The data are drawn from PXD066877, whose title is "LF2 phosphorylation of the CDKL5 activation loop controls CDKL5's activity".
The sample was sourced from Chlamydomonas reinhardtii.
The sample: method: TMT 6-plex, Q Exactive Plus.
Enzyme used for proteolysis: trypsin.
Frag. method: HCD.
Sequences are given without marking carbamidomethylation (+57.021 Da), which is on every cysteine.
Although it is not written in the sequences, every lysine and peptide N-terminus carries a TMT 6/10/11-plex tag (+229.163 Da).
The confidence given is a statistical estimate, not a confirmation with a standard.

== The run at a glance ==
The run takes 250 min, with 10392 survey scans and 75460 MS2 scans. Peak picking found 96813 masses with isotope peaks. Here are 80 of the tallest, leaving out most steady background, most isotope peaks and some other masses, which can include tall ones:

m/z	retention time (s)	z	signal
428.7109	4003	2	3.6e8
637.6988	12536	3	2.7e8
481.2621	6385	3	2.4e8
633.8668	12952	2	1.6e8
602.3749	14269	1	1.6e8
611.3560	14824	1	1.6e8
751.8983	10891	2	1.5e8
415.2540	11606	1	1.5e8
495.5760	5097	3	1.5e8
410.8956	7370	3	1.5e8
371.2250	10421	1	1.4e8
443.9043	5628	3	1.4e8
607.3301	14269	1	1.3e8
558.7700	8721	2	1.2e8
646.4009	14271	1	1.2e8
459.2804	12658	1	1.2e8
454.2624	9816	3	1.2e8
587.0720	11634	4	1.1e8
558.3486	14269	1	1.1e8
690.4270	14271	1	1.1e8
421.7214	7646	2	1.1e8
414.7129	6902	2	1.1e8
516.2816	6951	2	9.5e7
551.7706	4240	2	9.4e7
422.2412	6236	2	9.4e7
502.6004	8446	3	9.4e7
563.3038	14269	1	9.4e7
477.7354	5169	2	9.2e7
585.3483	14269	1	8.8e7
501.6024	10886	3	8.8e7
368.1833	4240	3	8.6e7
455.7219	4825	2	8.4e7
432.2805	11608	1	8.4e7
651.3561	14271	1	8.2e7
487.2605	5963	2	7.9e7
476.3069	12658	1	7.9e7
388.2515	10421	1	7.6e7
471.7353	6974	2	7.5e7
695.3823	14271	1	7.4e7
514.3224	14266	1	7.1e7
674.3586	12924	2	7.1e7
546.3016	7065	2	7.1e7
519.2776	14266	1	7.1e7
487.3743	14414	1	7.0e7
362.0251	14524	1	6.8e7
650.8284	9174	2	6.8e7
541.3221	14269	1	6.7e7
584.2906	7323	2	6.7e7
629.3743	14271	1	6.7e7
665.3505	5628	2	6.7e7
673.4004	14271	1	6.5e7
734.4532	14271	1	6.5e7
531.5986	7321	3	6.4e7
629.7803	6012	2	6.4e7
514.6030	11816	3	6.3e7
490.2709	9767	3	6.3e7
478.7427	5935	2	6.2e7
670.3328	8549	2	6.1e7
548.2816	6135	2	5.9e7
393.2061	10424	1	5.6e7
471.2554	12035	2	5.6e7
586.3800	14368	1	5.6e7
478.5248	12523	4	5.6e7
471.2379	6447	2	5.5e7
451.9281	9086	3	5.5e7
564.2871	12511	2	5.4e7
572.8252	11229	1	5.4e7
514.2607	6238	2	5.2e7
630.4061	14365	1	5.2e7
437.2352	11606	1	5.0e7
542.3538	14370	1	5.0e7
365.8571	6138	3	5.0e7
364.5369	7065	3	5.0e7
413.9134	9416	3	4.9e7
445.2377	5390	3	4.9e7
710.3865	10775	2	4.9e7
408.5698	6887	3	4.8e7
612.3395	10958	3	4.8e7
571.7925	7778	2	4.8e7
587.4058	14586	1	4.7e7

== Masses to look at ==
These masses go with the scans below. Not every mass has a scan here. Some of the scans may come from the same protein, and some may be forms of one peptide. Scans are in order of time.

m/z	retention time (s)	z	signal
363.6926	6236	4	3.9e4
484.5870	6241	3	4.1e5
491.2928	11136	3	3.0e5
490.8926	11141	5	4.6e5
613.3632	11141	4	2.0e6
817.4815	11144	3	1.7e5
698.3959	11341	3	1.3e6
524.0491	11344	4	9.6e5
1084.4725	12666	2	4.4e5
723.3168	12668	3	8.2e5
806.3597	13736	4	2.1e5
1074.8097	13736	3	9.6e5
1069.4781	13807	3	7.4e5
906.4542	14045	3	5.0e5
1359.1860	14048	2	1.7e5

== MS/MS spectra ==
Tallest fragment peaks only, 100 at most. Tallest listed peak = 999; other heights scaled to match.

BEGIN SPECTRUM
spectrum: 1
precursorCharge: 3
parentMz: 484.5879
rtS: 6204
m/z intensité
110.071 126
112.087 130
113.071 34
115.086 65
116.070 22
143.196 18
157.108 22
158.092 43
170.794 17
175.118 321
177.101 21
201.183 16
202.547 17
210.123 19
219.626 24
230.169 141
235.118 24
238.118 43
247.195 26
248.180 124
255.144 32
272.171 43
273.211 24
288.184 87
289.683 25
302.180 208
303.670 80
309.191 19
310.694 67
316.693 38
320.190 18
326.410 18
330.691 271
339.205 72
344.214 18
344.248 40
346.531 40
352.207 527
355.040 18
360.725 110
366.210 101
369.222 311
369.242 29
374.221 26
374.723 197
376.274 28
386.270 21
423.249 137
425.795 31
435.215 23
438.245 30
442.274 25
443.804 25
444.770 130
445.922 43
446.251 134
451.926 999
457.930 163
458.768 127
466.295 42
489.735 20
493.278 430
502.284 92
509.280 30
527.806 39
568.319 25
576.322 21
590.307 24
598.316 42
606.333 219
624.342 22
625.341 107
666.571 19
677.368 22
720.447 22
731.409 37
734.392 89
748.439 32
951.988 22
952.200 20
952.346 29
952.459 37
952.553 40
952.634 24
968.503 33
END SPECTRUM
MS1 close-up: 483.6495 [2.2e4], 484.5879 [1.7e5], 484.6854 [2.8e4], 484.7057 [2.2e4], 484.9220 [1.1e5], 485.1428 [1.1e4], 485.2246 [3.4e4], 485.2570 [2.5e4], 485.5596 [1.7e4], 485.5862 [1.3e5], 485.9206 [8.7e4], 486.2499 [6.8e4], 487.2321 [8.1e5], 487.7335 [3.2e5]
Shortlist: {"RPHGAPAS[Phospho]PPR": "very strong, 99%"}
Source protein: Uncharacterized protein (CHLRE_12g496250v5, A0A2K3D3K0)
Peak assignments: p-98^3 = 451.926, b8-98^2 = 493.278, y1 = 175.118, y3 = 369.222, b4-17^2 = 330.691, y6-98 = 606.333, b3-17^2 = 302.180, b5^2 = 374.723, cleaved tag = 230.169, b6^2 = 423.249, imm(R-17) = 112.087, b7^2 = 458.768, imm(H) = 110.071, b5-17^2 = 366.210, y8-98 = 734.392, y6-98^2 = 303.670, b4^2 = 339.205, b3^2 = 310.694, y1-17 = 158.092, y2 = 272.171, b2-17 = 466.295, b5-17 = 731.409, y10-98 = 968.503, y2-17 = 255.144, b5 = 748.439, y4-98 = 438.245, y5-98 = 509.280, y4-98^2 = 219.626, PH internal = 235.118, y1-18 = 157.108, a5 = 720.447, y7-98 = 677.368, b1 = 386.270

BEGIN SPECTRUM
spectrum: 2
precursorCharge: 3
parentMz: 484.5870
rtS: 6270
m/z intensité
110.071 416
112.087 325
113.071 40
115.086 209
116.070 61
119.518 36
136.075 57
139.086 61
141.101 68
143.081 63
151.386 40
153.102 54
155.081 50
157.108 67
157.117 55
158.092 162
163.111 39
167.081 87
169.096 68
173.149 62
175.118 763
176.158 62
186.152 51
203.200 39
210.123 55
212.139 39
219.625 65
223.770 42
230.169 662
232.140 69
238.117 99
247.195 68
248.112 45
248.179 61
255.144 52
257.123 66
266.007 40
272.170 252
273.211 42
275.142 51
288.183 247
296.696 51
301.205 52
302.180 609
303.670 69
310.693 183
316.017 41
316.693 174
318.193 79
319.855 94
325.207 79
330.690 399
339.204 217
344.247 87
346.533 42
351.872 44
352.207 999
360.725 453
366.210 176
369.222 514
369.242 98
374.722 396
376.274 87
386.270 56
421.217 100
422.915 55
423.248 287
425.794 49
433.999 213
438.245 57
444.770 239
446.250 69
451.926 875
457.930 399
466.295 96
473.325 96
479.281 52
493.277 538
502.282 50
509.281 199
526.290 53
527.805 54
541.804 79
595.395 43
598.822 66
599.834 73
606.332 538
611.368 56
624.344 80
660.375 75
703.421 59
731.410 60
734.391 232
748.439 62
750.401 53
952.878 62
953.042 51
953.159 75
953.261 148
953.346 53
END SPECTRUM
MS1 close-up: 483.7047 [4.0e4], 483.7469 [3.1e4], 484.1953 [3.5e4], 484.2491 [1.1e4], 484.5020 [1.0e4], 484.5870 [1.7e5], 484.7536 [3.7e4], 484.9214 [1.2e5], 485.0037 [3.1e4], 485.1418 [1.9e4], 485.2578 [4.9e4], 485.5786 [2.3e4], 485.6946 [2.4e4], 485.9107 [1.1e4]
The same precursor as scan 1. Recurring here: that scan's b3^2, b4^2, b5, b5^2, b6^2, y1, y2 and y3.
Shortlist: {"RPHGAPAS[Phospho]PPR": "very strong, 99%"}
Source protein: Uncharacterized protein (CHLRE_12g496250v5, A0A2K3D3K0)
Peak assignments: p-98^3 = 451.926, y1 = 175.118, cleaved tag = 230.169, b3-17^2 = 302.180, b8-98^2 = 493.277, y6-98 = 606.332, y3 = 369.222, imm(H) = 110.071, b4-17^2 = 330.690, b5^2 = 374.722, imm(R-17) = 112.087, b6^2 = 423.248, y2 = 272.170, y8-98 = 734.391, b4^2 = 339.204, y5-98 = 509.281, b3^2 = 310.693, b5-17^2 = 366.210, y1-17 = 158.092, b2-17 = 466.295, b9-98^2 = 541.804, b4-17 = 660.375, y6-98^2 = 303.670, AP-28 internal = 141.101, AP internal = 169.096, y1-18 = 157.108, y4-98^2 = 219.625, b5 = 748.439, b5-17 = 731.410, y4-98 = 438.245, b1 = 386.270, y2-17 = 255.144

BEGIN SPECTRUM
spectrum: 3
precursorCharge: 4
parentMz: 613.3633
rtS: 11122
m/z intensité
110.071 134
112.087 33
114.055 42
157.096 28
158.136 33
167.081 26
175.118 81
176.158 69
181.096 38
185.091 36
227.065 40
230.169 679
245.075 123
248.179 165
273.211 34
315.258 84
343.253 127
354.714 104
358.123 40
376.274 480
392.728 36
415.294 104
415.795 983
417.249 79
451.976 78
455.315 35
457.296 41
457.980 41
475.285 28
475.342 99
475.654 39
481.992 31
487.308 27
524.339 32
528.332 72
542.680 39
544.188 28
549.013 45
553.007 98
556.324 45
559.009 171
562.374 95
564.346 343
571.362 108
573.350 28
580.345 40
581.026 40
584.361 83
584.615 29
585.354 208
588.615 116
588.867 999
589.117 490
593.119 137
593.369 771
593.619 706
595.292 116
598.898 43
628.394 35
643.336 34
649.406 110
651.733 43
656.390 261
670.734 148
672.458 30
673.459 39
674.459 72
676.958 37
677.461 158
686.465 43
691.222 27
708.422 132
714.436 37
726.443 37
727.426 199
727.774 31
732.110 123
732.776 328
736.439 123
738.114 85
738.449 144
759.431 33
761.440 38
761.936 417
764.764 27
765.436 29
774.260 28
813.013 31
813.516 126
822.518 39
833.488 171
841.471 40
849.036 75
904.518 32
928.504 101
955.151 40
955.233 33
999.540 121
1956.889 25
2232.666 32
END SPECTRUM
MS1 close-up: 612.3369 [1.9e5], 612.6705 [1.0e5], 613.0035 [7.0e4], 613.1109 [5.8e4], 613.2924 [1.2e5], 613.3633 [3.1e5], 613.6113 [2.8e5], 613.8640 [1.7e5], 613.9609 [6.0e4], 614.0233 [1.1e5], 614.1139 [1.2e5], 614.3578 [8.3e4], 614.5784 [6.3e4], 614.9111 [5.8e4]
Shortlist: {"IGGAGAAGGSAPKS[Phospho]PKK": "very strong, 99%"}
Source protein: Phototropin (PHOT, Q8LPD9)
Peak assignments: p-98^4 = 588.867, y3^2 = 415.795, cleaved tag = 230.169, p-98^4 M+1 = 589.117, y1 = 376.274, b14-98^2 = 761.936, b6 = 656.390, b5 = 585.354, b7 = 727.426, y6-98^2 = 677.461, b1 = 343.253, y10-98^2 = 813.516, b11 = 999.540, b10 = 928.504, a1 = 315.258, y11-98^2 = 849.036, b4 = 528.332, b3 = 457.296, b9 = 841.471, y6^2 = 726.443, a6 = 628.394

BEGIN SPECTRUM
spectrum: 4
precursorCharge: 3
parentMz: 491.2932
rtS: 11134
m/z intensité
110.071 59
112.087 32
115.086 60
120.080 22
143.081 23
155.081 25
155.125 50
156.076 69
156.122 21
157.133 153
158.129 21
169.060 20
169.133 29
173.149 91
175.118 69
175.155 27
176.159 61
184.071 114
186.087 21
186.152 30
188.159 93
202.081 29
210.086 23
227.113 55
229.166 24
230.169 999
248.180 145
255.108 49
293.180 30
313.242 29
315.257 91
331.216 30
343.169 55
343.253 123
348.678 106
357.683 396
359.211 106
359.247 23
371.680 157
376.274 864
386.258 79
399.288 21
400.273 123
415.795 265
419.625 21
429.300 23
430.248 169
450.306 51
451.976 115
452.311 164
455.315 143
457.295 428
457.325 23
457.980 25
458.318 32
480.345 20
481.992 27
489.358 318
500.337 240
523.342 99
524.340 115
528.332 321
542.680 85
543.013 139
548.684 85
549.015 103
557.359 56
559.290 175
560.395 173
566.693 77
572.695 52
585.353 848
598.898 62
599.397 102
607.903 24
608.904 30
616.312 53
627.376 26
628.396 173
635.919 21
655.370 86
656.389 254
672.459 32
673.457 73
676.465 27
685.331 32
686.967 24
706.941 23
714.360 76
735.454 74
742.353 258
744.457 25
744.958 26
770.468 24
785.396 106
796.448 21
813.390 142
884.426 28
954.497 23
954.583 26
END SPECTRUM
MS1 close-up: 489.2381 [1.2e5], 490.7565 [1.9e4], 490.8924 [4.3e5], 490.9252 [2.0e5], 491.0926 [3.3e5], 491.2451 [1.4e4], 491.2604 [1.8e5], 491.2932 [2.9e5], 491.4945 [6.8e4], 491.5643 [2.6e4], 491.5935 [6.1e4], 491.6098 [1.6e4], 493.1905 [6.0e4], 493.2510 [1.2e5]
Relative to scan 3, the neutral mass is about 978.57 Da lighter. Shared peaks include that scan's b1, b3, b4, b5, b6 and y1.
Shortlist: {"IGGAGAAGGSAPK": "very strong, 99%"}
Source protein: Phototropin (PHOT, Q8LPD9)
Peak assignments: cleaved tag = 230.169, y1 = 376.274, b5 = 585.353, b3 = 457.295, b4 = 528.332, b6 = 656.389, a4 = 500.337, a6 = 628.396, y2-18 = 455.315, b1 = 343.253, b2 = 400.273, GGS-18 internal = 184.071, a1 = 315.257, a5 = 557.359, GGS internal = 202.081, a3 = 429.300, y1-17 = 359.247, GGA internal = 186.087

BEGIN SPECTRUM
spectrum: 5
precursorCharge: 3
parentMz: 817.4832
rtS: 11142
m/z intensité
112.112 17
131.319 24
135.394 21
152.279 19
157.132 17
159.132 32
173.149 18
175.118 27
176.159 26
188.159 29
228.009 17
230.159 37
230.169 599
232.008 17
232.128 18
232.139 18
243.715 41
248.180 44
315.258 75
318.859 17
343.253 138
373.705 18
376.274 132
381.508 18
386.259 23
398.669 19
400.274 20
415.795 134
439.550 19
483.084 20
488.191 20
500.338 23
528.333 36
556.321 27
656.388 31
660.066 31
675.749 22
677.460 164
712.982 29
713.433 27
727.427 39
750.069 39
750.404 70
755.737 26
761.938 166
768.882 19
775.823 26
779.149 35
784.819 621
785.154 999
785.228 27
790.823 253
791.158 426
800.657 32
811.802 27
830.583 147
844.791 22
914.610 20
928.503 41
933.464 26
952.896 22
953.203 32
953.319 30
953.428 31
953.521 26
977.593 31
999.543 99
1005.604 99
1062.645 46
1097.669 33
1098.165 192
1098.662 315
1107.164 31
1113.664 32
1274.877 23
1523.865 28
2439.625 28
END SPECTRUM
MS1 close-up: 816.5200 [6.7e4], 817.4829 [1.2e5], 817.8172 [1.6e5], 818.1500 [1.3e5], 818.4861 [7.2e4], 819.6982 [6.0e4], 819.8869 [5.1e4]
The same neutral mass as scan 3, at another charge and at about the same time. Shared peaks include that scan's b1, b4, b6, b7, b10, b11, y1 and y3^2.
Shortlist: {"IGGAGAAGGSAPKS[Phospho]PKK": "very strong, 99%"}
Source protein: Phototropin (PHOT, Q8LPD9)
Peak assignments: p-98^3 M+1 = 785.154, p-98^3 = 784.819, cleaved tag = 230.169, b14-98^2 = 761.938, y6-98^2 = 677.460, y3 = 830.583, b1 = 343.253, y3^2 = 415.795, y1 = 376.274, b11 = 999.543, y16-98^2 = 1005.604, a1 = 315.258, b10 = 928.503, b7 = 727.427, b4 = 528.333, b6 = 656.388, y7-98^2 = 712.982, p-17^3 = 811.802, a4 = 500.338, b2 = 400.274

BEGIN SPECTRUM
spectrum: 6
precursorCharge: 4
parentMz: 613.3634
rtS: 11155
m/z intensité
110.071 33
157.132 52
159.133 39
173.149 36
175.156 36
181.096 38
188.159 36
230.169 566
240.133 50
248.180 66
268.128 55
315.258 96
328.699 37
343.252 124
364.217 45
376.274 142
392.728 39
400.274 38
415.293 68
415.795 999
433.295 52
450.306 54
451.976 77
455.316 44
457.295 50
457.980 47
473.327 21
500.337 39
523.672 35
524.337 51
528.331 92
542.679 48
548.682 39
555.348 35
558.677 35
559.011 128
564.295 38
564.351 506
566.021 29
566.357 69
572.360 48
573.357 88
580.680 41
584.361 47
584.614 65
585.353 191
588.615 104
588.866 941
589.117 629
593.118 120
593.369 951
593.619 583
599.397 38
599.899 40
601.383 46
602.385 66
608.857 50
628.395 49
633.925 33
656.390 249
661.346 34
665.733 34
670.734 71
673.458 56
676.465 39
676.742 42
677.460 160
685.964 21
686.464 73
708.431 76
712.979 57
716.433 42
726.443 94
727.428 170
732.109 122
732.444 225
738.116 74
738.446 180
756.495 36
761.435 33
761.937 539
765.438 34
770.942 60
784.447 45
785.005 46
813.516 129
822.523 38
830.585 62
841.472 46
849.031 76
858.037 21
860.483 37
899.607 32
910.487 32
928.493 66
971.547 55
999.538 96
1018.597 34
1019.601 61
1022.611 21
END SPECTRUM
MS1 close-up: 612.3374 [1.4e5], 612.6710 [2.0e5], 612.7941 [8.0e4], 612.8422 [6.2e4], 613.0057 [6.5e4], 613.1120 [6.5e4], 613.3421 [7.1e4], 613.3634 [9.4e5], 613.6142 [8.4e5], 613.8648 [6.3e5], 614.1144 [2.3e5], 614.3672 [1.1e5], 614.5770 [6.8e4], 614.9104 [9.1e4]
Same precursor as scan 3. Recurring here: scan 3's b6, b7, b9, b10, b11, y1, y3^2 and y6^2.
Shortlist: {"IGGAGAAGGSAPKS[Phospho]PKK": "very strong, 99%"}
Source protein: Phototropin (PHOT, Q8LPD9)
Peak assignments: y3^2 = 415.795, p-98^4 = 588.866, p-98^4 M+1 = 589.117, cleaved tag = 230.169, b14-98^2 = 761.937, b6 = 656.390, b5 = 585.353, b7 = 727.428, y6-98^2 = 677.460, y1 = 376.274, y10-98^2 = 813.516, b1 = 343.252, b11 = 999.538, a1 = 315.258, y6^2 = 726.443, b4 = 528.331, y11-98^2 = 849.031, b10 = 928.493, y3 = 830.585, y7-98^2 = 712.979, a11 = 971.547, y4-98^2 = 450.306, p-18^4 = 608.857, b3 = 457.295, a6 = 628.395, b9 = 841.472, y9-98^2 = 785.005, b8 = 784.447, PK internal = 455.316, a4 = 500.337, b2 = 400.274, y8-98^2 = 756.495, y4-98 = 899.607, b10-18 = 910.487

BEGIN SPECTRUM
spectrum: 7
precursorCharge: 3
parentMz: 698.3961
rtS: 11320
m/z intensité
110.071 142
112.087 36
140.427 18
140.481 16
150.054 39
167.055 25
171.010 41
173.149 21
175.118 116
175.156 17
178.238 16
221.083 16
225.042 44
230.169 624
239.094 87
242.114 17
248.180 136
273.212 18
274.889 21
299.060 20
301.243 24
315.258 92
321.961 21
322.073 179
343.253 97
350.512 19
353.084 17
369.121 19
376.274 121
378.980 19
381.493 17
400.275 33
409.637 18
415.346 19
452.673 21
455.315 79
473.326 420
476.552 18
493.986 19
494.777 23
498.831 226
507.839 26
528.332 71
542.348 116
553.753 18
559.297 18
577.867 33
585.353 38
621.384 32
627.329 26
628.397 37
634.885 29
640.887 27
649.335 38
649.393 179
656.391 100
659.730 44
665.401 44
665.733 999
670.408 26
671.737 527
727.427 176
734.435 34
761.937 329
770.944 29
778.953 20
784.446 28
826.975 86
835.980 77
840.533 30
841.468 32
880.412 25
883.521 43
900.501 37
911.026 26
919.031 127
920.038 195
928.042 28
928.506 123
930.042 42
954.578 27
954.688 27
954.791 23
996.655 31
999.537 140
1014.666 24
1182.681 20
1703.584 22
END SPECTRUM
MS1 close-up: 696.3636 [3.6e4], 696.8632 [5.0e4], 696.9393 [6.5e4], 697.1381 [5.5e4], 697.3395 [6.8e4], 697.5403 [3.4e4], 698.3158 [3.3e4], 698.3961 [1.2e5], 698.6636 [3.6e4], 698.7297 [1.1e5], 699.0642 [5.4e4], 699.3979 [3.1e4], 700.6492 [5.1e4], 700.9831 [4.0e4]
Against scan 3, the neutral mass is about 357.26 Da lighter. Shared peaks include scan 3's b4, b5, b6, b7, b9, b10, b11 and y1.
Shortlist: {"IGGAGAAGGSAPKS[Phospho]PK": "very strong, 99%"}
Source protein: Phototropin (PHOT, Q8LPD9)
Peak assignments: p-98^3 = 665.733, cleaved tag = 230.169, y2 = 473.326, b14-98^2 = 761.937, y5-98^2 = 498.831, b7 = 727.427, b11 = 999.537, b10 = 928.506, y1 = 376.274, y3-98 = 542.348, b6 = 656.391, b1 = 343.253, a1 = 315.258, y15-98^2 = 826.975, y2-18 = 455.315, b4 = 528.332, b5 = 585.353, a10 = 900.501, a6 = 628.397, y12-98^2 = 734.435, b2 = 400.275, y7-98^2 = 577.867, b9 = 841.468, y5-98 = 996.655, y9-98^2 = 634.885, b8 = 784.446, y10-98^2 = 670.408

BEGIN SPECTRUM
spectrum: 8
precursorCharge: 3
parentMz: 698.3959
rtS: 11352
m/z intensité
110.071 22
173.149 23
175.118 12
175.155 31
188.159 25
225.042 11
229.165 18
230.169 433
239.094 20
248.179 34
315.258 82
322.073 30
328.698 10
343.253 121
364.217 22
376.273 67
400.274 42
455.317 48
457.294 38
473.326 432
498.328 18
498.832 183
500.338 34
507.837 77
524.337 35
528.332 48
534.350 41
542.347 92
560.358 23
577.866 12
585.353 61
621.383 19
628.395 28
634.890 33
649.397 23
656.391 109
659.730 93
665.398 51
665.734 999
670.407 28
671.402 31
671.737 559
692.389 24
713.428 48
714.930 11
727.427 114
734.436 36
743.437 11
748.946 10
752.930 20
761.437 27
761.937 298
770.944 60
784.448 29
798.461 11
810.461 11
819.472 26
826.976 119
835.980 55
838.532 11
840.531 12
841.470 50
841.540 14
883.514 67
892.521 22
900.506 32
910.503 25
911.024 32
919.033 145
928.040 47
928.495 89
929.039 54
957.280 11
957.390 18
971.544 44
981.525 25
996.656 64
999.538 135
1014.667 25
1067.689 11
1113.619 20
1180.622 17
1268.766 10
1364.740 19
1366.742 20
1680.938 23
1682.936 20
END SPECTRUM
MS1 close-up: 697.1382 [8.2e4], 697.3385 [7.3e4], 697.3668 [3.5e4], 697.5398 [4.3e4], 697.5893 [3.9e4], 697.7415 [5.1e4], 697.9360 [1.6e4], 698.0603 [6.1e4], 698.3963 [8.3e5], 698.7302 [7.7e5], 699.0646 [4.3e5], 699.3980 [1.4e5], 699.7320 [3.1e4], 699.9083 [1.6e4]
Same precursor as scan 7. Shared peaks include scan 7's b6, b7, b8, b9, b10, b11, y1 and y2.
Shortlist: {"IGGAGAAGGSAPKS[Phospho]PK": "very strong, 99%"}
Source protein: Phototropin (PHOT, Q8LPD9)
Peak assignments: p-98^3 = 665.734, cleaved tag = 230.169, y2 = 473.326, b14-98^2 = 761.937, y5-98^2 = 498.832, b11 = 999.538, b1 = 343.253, y15-98^2 = 826.976, b7 = 727.427, b6 = 656.391, y3-98 = 542.347, b10 = 928.495, a1 = 315.258, y1 = 376.273, y5-98 = 996.656, b5 = 585.353, b9 = 841.470, y2-18 = 455.317, b4 = 528.332, a11 = 971.544, b2 = 400.274, y6-98^2 = 534.350, b3 = 457.294, y12-98^2 = 734.436, a4 = 500.338, y9-98^2 = 634.890, a10 = 900.506, b8 = 784.448, y10-98^2 = 670.407, a6 = 628.395, b11-18 = 981.525, p-18^3 = 692.389, y9 = 1366.742, y7-98^2 = 577.866, y14-98^2 = 798.461, b15-98^2 = 810.461, y6-98 = 1067.689, y9-98 = 1268.766

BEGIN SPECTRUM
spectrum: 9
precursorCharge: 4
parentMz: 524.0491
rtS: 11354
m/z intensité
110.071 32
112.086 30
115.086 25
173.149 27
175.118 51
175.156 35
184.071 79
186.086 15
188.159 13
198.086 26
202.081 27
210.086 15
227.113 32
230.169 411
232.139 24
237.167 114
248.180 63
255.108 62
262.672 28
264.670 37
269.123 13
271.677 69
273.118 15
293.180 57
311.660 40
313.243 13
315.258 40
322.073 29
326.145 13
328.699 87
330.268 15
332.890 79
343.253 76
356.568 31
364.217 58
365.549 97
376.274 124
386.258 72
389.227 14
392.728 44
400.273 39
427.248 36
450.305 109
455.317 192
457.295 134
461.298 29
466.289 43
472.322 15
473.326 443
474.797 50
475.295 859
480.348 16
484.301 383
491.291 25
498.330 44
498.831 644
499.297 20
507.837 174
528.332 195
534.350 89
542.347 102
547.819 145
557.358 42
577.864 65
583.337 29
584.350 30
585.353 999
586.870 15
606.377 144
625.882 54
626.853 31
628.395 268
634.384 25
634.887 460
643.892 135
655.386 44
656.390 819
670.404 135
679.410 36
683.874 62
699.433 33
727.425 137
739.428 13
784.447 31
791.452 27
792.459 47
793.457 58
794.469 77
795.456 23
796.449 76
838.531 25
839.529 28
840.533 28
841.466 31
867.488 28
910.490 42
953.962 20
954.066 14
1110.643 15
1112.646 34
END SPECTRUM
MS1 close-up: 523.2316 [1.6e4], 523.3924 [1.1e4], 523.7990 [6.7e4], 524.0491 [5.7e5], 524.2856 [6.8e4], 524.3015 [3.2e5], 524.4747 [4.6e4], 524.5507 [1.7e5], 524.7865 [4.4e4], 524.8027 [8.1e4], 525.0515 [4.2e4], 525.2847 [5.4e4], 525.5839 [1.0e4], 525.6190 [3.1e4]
The same neutral mass as scan 7, in a different charge state. Recurring here: scan 7's b4, b5, b6, b7, b8, b9, y1 and y2.
Shortlist: {"IGGAGAAGGSAPKS[Phospho]PK": "very strong, 99%"}
Source protein: Phototropin (PHOT, Q8LPD9)
Peak assignments: b5 = 585.353, b6 = 656.390, y5-98^2 = 498.831, y9-98^2 = 634.887, y2 = 473.326, cleaved tag = 230.169, a6 = 628.395, b4 = 528.332, y2-18 = 455.317, y5^2 = 547.819, y8-98^2 = 606.377, b7 = 727.425, y10-98^2 = 670.404, b3 = 457.295, y1 = 376.274, y2^2 = 237.167, y4-98^2 = 450.305, y3-98 = 542.347, y5^3 = 365.549, y6-98^2 = 534.350, GGS-18 internal = 184.071, b1 = 343.253, y3-98^2 = 271.677, y7-98^2 = 577.864, y9^2 = 683.874, a5 = 557.358, b10-18 = 910.490, a1 = 315.258, y3-18^2 = 311.660, b2 = 400.273, a7 = 699.433, b9 = 841.466, y7^2 = 626.853, b8 = 784.447, y6^2 = 583.337, GGS internal = 202.081, y4^2 = 499.297, GGA internal = 186.086, AGGS internal = 273.118, y6^3 = 389.227

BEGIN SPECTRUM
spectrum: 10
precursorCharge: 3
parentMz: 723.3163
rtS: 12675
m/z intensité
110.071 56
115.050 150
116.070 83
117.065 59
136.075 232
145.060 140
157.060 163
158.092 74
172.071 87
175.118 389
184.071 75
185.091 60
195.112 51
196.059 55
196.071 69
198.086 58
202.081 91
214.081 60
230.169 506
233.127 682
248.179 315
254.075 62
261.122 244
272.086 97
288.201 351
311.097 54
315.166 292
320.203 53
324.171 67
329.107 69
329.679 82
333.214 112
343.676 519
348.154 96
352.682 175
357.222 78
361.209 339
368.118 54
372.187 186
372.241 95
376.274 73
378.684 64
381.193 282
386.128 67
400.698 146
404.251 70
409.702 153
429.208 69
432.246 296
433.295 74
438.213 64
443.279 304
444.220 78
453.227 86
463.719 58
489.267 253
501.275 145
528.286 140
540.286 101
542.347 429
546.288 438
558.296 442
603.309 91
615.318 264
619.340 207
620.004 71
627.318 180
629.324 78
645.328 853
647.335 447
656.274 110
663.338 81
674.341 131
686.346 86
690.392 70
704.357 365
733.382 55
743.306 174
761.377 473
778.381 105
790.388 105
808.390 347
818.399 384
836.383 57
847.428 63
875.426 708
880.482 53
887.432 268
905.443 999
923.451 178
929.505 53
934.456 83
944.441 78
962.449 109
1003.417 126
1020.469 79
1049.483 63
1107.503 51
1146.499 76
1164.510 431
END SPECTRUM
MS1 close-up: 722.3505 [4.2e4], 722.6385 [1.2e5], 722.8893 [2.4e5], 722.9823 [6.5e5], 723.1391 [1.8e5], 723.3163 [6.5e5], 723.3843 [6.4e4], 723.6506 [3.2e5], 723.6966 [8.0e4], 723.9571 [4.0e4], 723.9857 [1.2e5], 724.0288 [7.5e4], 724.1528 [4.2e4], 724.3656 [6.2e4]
Shortlist: {"MAGGTGGGGSSDPYSGGSS[Phospho]LR via the M+1 peak": "strong, 95%", "MAGGTGGGGSSDPYSGGS[Phospho]SLR via the M+1 peak": "very weak, 5%"}
These differ only in where the modification sits.
Source protein: Uncharacterized protein (CHLRE_01g012800v5, A8HPD5)
Peak assignments (top candidate): y9-98 = 905.443, y7-98 = 645.328, b9 = 875.426, PY-28 internal = 233.127, cleaved tag = 230.169, b7 = 761.377, b5 = 647.335, y6-98 = 558.296, b4 = 546.288, b12 = 1164.510, y1 = 175.118, b8 = 818.399, b6 = 704.357, y2 = 288.201, y8-98 = 808.390, b1 = 361.209, b2 = 432.246, b3 = 489.267, PY internal = 261.122, imm(Y) = 136.075, a5 = 619.340, y7 = 743.306, GG internal = 115.050, y5-98 = 501.275, GS internal = 145.060, y9 = 1003.417, a1 = 333.214, y6 = 656.274, b10 = 962.449, PYS internal = 348.154, GGS internal = 202.081, GGG internal = 172.071, y9-98^2 = 453.227, b6-18 = 686.346, a10 = 934.456, y10-98 = 1020.469, b10-18 = 944.441, b5-18 = 629.324, y3-98 = 357.222, b12-18 = 1146.499, GGS-18 internal = 184.071, y1-17 = 158.092, a2 = 404.251, a9 = 847.428, b11 = 1049.483, GS-28 internal = 117.065, a7 = 733.382, SS[Phospho]L internal = 368.118, y11-98 = 1107.503

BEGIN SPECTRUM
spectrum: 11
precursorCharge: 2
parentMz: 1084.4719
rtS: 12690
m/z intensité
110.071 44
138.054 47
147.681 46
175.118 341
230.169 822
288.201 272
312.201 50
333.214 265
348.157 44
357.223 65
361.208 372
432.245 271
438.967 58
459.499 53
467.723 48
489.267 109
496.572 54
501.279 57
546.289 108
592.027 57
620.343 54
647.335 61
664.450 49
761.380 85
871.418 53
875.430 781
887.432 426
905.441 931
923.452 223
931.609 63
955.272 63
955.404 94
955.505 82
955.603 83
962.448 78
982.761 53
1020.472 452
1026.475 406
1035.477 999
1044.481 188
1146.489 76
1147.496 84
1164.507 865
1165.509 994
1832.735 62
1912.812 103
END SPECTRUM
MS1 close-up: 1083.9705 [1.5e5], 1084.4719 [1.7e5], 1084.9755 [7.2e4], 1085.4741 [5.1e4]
Shortlist: {"MAGGTGGGGSSDPYSGGSS[Phospho]LR via the M+1 peak": "strong, 85%", "MAGGTGGGGSSDPYSGGS[Phospho]SLR via the M+1 peak": "very weak, 10%"}
These differ only in where the modification sits.
Source protein: Uncharacterized protein (CHLRE_01g012800v5, A8HPD5)
Peak assignments (top candidate): b12 M+1 = 1165.509, y9-98 = 905.441, b12 = 1164.507, cleaved tag = 230.169, y10-98 = 1020.472, b1 = 361.208, y1 = 175.118, y2 = 288.201, b2 = 432.245, a1 = 333.214, b3 = 489.267, b4 = 546.289, b7 = 761.380, b12-18 M+1 = 1147.496, b10 = 962.448, b12-18 = 1146.489, y3-98 = 357.223, b5 = 647.335, y5-98 = 501.279

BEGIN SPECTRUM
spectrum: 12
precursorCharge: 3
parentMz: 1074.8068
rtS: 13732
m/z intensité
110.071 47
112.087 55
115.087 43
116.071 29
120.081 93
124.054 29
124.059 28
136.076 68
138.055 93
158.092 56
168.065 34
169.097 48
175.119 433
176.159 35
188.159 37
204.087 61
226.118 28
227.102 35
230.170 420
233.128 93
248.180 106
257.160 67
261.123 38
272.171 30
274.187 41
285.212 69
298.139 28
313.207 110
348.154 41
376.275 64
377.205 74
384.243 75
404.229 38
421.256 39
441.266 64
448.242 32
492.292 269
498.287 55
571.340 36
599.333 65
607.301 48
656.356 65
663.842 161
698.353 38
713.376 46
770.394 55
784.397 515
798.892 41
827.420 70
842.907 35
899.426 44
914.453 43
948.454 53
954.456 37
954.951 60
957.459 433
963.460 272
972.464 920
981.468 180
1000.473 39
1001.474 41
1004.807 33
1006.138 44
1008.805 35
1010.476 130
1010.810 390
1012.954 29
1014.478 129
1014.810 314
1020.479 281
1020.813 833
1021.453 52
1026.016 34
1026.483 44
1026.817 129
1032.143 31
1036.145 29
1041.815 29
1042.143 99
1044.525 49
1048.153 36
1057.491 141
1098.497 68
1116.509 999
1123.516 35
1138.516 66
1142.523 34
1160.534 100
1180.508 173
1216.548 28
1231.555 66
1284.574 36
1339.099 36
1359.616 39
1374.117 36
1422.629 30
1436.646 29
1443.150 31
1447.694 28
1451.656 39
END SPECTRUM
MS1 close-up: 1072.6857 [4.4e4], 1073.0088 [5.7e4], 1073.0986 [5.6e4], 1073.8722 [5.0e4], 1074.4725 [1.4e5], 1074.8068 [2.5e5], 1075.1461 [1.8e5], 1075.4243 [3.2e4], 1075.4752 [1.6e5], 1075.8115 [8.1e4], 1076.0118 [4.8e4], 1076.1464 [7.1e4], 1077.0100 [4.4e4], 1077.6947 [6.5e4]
Shortlist: {"M[Oxidation]AGGTGGGGSSDPYSGGSS[Phospho]LRGTDYEAFVR via the M+1 peak": "strong, 90%", "M[Oxidation]AGGTGGGGSSDPYSGGS[Phospho]SLRGTDYEAFVR via the M+1 peak": "very weak, 10%"}
These differ only in where the modification sits.
Source protein: Uncharacterized protein (CHLRE_01g012800v5, A8HPD5)
Peak assignments (top candidate): b12-64 = 1116.509, y18-98^2 = 972.464, y6 = 784.397, y1 = 175.119, cleaved tag = 230.170, y4 = 492.292, b12 = 1180.508, y11^2 = 663.842, y9 = 1057.491, p-98^3 M+1 = 1042.143, imm(F) = 120.081, b2-64 = 384.243, b1 = 377.205, b9-64 = 827.420, imm(Y) = 136.076, y2-17 = 257.160, b5-64 = 599.333, b6-64 = 656.356, b3-64 = 441.266, y1-17 = 158.092, b4-64 = 498.287, b8-64 = 770.394, imm(R-17) = 112.087, y18^2 = 1021.453, y10^2 = 607.301, b7-64 = 713.376, y7 = 899.426, b10-64 = 914.453, y15-98^2 = 798.892, y8 M+1 = 1001.474, PYS internal = 348.154, y2 = 274.187, y3 = 421.256, y8 = 1000.473, y3-17 = 404.229, y12-98^2 = 698.353, y29-98^2 = 1374.117, b2 = 448.242, p-98^3 = 1041.815

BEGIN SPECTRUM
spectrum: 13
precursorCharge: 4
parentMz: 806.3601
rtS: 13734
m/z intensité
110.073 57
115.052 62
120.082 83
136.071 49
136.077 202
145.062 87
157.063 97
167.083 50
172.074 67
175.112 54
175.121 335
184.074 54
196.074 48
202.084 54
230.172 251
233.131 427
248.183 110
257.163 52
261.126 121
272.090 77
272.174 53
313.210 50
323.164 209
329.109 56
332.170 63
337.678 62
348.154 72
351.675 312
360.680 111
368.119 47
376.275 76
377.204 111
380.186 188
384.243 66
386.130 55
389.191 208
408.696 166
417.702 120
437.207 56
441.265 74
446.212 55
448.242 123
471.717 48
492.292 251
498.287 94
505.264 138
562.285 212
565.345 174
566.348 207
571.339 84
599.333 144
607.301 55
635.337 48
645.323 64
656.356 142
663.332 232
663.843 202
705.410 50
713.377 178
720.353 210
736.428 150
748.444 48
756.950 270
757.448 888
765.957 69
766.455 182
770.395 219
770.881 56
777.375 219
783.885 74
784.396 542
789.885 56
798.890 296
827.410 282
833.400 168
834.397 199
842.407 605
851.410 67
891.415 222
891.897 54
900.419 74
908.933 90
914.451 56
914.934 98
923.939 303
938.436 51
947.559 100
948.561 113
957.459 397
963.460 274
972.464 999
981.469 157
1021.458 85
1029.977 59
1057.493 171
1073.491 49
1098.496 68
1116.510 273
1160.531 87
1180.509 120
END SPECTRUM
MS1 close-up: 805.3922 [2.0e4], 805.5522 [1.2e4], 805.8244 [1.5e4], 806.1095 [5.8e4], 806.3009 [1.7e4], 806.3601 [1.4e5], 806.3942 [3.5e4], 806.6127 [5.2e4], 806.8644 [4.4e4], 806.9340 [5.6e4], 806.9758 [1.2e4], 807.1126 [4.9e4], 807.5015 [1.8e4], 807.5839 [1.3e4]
Shortlist: {"M[Oxidation]AGGTGGGGSSDPYSGGSS[Phospho]LRGTDYEAFVR via the M+1 peak": "moderate, 65%", "M[Oxidation]AGGTGGGGSSDPYSGGS[Phospho]SLRGTDYEAFVR via the M+1 peak": "very weak, 30%"}
These differ only in where the modification sits.
Source protein: Uncharacterized protein (CHLRE_01g012800v5, A8HPD5)
Peak assignments (top candidate): y18-98^2 = 972.464, y16-98^2 = 842.407, y6 = 784.396, y1 = 175.121, y17-98^2 = 923.939, y15-98^2 = 798.890, b12-64 = 1116.510, y4 = 492.292, b5 = 663.332, b9 = 891.415, b8-64 = 770.395, b7 = 777.375, b4 = 562.285, b6 = 720.353, y11^2 = 663.843, imm(Y) = 136.077, b8 = 834.397, b7-64 = 713.377, y9 = 1057.493, b5-64 = 599.333, b6-64 = 656.356, b3 = 505.264, b2 = 448.242, b12 = 1180.509, b1 = 377.204, b4-64 = 498.287, y18^2 = 1021.458, imm(F) = 120.082, b3-64 = 441.265, PYS internal = 348.154, b2-64 = 384.243, b5-18 = 645.323, y19-98^2 = 1029.977, b10-64 = 914.451, y10^2 = 607.301, y2-17 = 257.163, y20-98^2 = 1073.491, a5 = 635.337, SS[Phospho]L internal = 368.119

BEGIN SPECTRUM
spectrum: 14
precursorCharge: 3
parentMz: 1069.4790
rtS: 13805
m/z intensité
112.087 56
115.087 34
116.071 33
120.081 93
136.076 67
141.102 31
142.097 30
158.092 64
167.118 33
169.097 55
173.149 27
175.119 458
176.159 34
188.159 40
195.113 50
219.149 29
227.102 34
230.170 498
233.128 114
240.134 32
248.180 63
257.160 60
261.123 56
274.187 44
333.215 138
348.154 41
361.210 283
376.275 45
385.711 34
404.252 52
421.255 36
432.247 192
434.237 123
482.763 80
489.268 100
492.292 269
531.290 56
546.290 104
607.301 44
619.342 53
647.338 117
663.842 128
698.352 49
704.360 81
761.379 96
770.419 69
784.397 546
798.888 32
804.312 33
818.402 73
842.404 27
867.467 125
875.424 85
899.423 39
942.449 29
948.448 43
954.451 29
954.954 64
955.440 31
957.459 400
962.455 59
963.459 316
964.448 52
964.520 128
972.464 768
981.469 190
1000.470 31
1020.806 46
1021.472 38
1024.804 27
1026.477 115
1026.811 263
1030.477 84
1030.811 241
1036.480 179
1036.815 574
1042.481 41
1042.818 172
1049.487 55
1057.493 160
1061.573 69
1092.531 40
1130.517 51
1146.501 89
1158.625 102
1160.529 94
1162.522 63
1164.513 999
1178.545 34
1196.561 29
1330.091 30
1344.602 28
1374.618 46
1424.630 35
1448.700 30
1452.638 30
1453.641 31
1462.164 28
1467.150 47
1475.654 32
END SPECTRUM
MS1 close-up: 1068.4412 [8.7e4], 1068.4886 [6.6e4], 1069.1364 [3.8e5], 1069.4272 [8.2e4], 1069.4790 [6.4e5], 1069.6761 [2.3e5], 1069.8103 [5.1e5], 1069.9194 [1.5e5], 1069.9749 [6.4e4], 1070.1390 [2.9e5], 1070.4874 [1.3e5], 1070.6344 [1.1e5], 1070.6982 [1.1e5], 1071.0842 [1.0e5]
Shortlist: {"MAGGTGGGGSSDPYSGGSS[Phospho]LRGTDYEAFVR via the M+1 peak": "strong, 90%", "MAGGTGGGGSSDPYSGGS[Phospho]SLRGTDYEAFVR via the M+1 peak": "very weak, 5%"}
These differ only in where the modification sits.
Source protein: Uncharacterized protein (CHLRE_01g012800v5, A8HPD5)
Peak assignments (top candidate): b12 = 1164.513, y18-98^2 = 972.464, p-98^3 M+1 = 1036.815, y6 = 784.397, cleaved tag = 230.170, y1 = 175.119, b10 M+1 = 963.459, b1 = 361.210, y4 = 492.292, b2 = 432.247, p-98^3 = 1036.480, y9 = 1057.493, a1 = 333.215, y11^2 = 663.842, b5 = 647.338, PY-28 internal = 233.128, b4 = 546.290, b3 = 489.268, b7 = 761.379, imm(F) = 120.081, b12-18 = 1146.501, b9 = 875.424, b6 = 704.360, b8 = 818.402, imm(Y) = 136.076, y1-17 = 158.092, b24-98^2 = 1162.522, y2-17 = 257.160, b10 = 962.455, PY internal = 261.123, imm(R-17) = 112.087, b11 = 1049.487, a5 = 619.342, a2 = 404.252, y12-98^2 = 698.352, b29-98^2 = 1467.150, y2 = 274.187, y10^2 = 607.301, PYS internal = 348.154, y7 = 899.423, y3 = 421.255, b14 = 1424.630, y15-98^2 = 798.888, y12-18 = 1475.654, y8 = 1000.470, y10-17 = 1196.561, y16-98^2 = 842.404

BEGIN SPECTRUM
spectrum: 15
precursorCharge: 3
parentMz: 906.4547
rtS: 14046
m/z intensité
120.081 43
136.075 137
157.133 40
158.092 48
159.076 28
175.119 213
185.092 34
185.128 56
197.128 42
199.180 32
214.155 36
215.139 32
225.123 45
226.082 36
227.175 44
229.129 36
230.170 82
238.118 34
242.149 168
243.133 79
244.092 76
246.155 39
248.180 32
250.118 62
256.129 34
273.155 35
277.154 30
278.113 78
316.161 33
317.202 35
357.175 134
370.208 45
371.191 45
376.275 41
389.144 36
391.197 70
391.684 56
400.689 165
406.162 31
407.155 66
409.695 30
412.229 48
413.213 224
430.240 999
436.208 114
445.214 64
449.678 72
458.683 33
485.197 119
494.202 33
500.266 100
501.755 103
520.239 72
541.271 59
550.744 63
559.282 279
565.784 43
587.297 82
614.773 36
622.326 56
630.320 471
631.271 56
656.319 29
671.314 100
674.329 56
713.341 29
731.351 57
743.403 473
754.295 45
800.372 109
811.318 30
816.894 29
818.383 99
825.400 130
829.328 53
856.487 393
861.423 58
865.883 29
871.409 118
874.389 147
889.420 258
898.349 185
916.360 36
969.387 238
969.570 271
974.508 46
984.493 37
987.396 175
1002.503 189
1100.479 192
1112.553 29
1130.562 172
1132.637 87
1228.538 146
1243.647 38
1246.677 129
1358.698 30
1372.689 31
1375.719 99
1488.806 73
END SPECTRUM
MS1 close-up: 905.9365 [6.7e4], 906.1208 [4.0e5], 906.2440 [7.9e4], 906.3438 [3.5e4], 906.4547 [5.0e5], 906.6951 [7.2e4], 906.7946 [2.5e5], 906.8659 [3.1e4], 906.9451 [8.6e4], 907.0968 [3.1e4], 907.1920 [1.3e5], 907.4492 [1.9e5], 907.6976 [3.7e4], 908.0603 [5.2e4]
Shortlist: {"SGGS[Phospho]SSGSALQLENYLLLAEPSAR via the M+1 peak": "moderate, 70%", "SGGSS[Phospho]SGSALQLENYLLLAEPSAR via the M+1 peak": "very weak, 20%"}
These differ only in where the modification sits.
Source protein: Phototropin (PHOT, Q8LPD9)
Peak assignments (top candidate): y4 = 430.240, y7 = 743.403, y6 = 630.320, y8 = 856.487, y5 = 559.282, y9 = 969.570, b9-98 = 889.420, b9-18 = 969.387, y4-17 = 413.213, y1 = 175.119, b10 = 1100.479, b10-98 = 1002.503, b8-18 = 898.349, b9 = 987.396, b11-98 = 1130.562, LQ internal = 242.149, b11 = 1228.538, imm(Y) = 136.075, LEN internal = 357.175, y11 = 1246.677, b4-98 = 500.266, y12 = 1375.719, b8-98 = 818.383, y10 = 1132.637, cleaved tag = 230.170, b5-98 = 587.297, LE internal = 243.133, NY internal = 278.113, EN internal = 244.092, y13 = 1488.806, LENY internal = 520.239, NYL internal = 391.197, ENY internal = 407.155, NY-28 internal = 250.118, y5-18 = 541.271, b7-98 = 731.351, b6-98 = 674.329, AL internal = 185.128, b7 = 829.328, y4-18 = 412.229, y1-17 = 158.092, b6-18 = 754.295, QLE internal = 371.191, LE-18 internal = 225.123, LL internal = 227.175, AL-28 internal = 157.133, y2 = 246.155, b12-98 = 1243.647, b8 = 916.360, ENY-18 internal = 389.144, EN-18 internal = 226.082, LQ-28 internal = 214.155, y2-17 = 229.129, b1 = 317.202, PSA internal = 256.129, PSA-18 internal = 238.118, PS internal = 185.092, y3-17 = 316.161, LL-28 internal = 199.180, LE-28 internal = 215.139, b13-98 = 1372.689, YL internal = 277.154, y12-17 = 1358.698, b7-18 = 811.318, SA internal = 159.076

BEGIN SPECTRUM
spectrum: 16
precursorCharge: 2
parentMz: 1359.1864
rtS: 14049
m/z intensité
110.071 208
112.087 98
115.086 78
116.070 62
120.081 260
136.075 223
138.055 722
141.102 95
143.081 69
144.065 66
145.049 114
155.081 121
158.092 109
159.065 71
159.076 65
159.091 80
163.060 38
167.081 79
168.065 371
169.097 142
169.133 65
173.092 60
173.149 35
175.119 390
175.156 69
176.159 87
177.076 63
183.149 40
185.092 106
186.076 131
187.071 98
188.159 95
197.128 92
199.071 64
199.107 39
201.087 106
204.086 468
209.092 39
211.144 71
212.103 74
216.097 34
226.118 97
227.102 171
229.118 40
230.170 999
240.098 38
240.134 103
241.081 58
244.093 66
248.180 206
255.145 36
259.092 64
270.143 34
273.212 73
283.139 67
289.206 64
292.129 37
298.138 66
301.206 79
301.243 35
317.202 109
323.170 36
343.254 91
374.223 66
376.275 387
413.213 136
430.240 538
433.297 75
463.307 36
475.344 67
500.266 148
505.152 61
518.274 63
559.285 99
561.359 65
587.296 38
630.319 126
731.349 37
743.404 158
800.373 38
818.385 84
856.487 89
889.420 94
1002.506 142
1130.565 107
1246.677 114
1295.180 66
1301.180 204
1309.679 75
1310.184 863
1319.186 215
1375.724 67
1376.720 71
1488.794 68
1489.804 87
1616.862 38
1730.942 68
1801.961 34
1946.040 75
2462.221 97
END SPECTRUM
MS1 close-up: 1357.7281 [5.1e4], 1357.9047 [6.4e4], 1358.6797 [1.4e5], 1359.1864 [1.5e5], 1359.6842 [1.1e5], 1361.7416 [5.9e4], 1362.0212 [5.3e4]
Shortlist: {"SGGSS[Phospho]SGSALQLENYLLLAEPSAR via the M+1 peak": "weak, 50%", "SGGSSS[Phospho]GSALQLENYLLLAEPSAR via the M+1 peak": "very weak, 15%", "SGGSSSGS[Phospho]ALQLENYLLLAEPSAR via the M+1 peak": "very weak, 15%"}
These differ only in where the modification sits.
Source protein: Phototropin (PHOT, Q8LPD9)
Peak assignments (top candidate): cleaved tag = 230.170, p-98^2 M+1 = 1310.184, y4 = 430.240, y1 = 175.119, imm(Y) = 136.075, y7 = 743.404, b4-18 = 500.266, b10-98 = 1002.506, y4-17 = 413.213, y6 = 630.319, y11 = 1246.677, y1-17 = 158.092, b1 = 317.202, b11-98 = 1130.565, y5 = 559.285, imm(R-17) = 112.087, b9-98 = 889.420, y8 = 856.487, y13 M+1 = 1489.804, b8-98 = 818.385, p-98^2 = 1309.679, y12 M+1 = 1376.720, y13 = 1488.794, y12 = 1375.724, b2 = 374.223, AEP internal = 298.138, a1 = 289.206, b4 = 518.274, y14 = 1616.862, b5-98 = 587.296, b7-98 = 731.349, GSA internal = 216.097

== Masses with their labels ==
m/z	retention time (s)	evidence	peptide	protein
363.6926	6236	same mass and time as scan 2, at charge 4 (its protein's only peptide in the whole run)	RPHGAPAS[Phospho]PPR	Uncharacterized protein (A0A2K3D3K0) (rests on one peptide)
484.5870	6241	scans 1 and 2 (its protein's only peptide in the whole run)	RPHGAPAS[Phospho]PPR	Uncharacterized protein (A0A2K3D3K0) (rests on one peptide)
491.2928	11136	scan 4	IGGAGAAGGSAPK	PHOT
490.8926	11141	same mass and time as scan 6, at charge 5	IGGAGAAGGSAPKS[Phospho]PKK	PHOT
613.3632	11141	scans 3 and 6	IGGAGAAGGSAPKS[Phospho]PKK	PHOT
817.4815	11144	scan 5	IGGAGAAGGSAPKS[Phospho]PKK	PHOT
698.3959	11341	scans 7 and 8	IGGAGAAGGSAPKS[Phospho]PK	PHOT
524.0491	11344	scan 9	IGGAGAAGGSAPKS[Phospho]PK	PHOT
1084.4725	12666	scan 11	MAGGTGGGGSSDPYSGGSS[Phospho]LR via the M+1 peak (site uncertain)	Uncharacterized protein (A8HPD5)
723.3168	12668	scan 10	MAGGTGGGGSSDPYSGGSS[Phospho]LR via the M+1 peak (site uncertain)	Uncharacterized protein (A8HPD5)
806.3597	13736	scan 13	M[Oxidation]AGGTGGGGSSDPYSGGSS[Phospho]LRGTDYEAFVR via the M+1 peak (site uncertain)	Uncharacterized protein (A8HPD5)
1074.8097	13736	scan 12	M[Oxidation]AGGTGGGGSSDPYSGGSS[Phospho]LRGTDYEAFVR via the M+1 peak (site uncertain)	Uncharacterized protein (A8HPD5)
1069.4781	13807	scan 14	MAGGTGGGGSSDPYSGGSS[Phospho]LRGTDYEAFVR via the M+1 peak (site uncertain)	Uncharacterized protein (A8HPD5)
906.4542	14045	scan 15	SGGS[Phospho]SSGSALQLENYLLLAEPSAR via the M+1 peak (site uncertain)	PHOT
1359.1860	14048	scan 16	SGGSS[Phospho]SGSALQLENYLLLAEPSAR via the M+1 peak (site uncertain)	PHOT

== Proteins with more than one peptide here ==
- Scans 3, 4, 5, 6, 7, 8, 9, 15 and 16: 4 peptides of Phototropin (PHOT, Q8LPD9). These scans cover residues 564-580 and 585-608 of its 749 residues.
- Scans 10, 11, 12, 13 and 14: 2 peptides of Uncharacterized protein (CHLRE_01g012800v5, A8HPD5). These scans cover residues 372-401 of its 447 residues.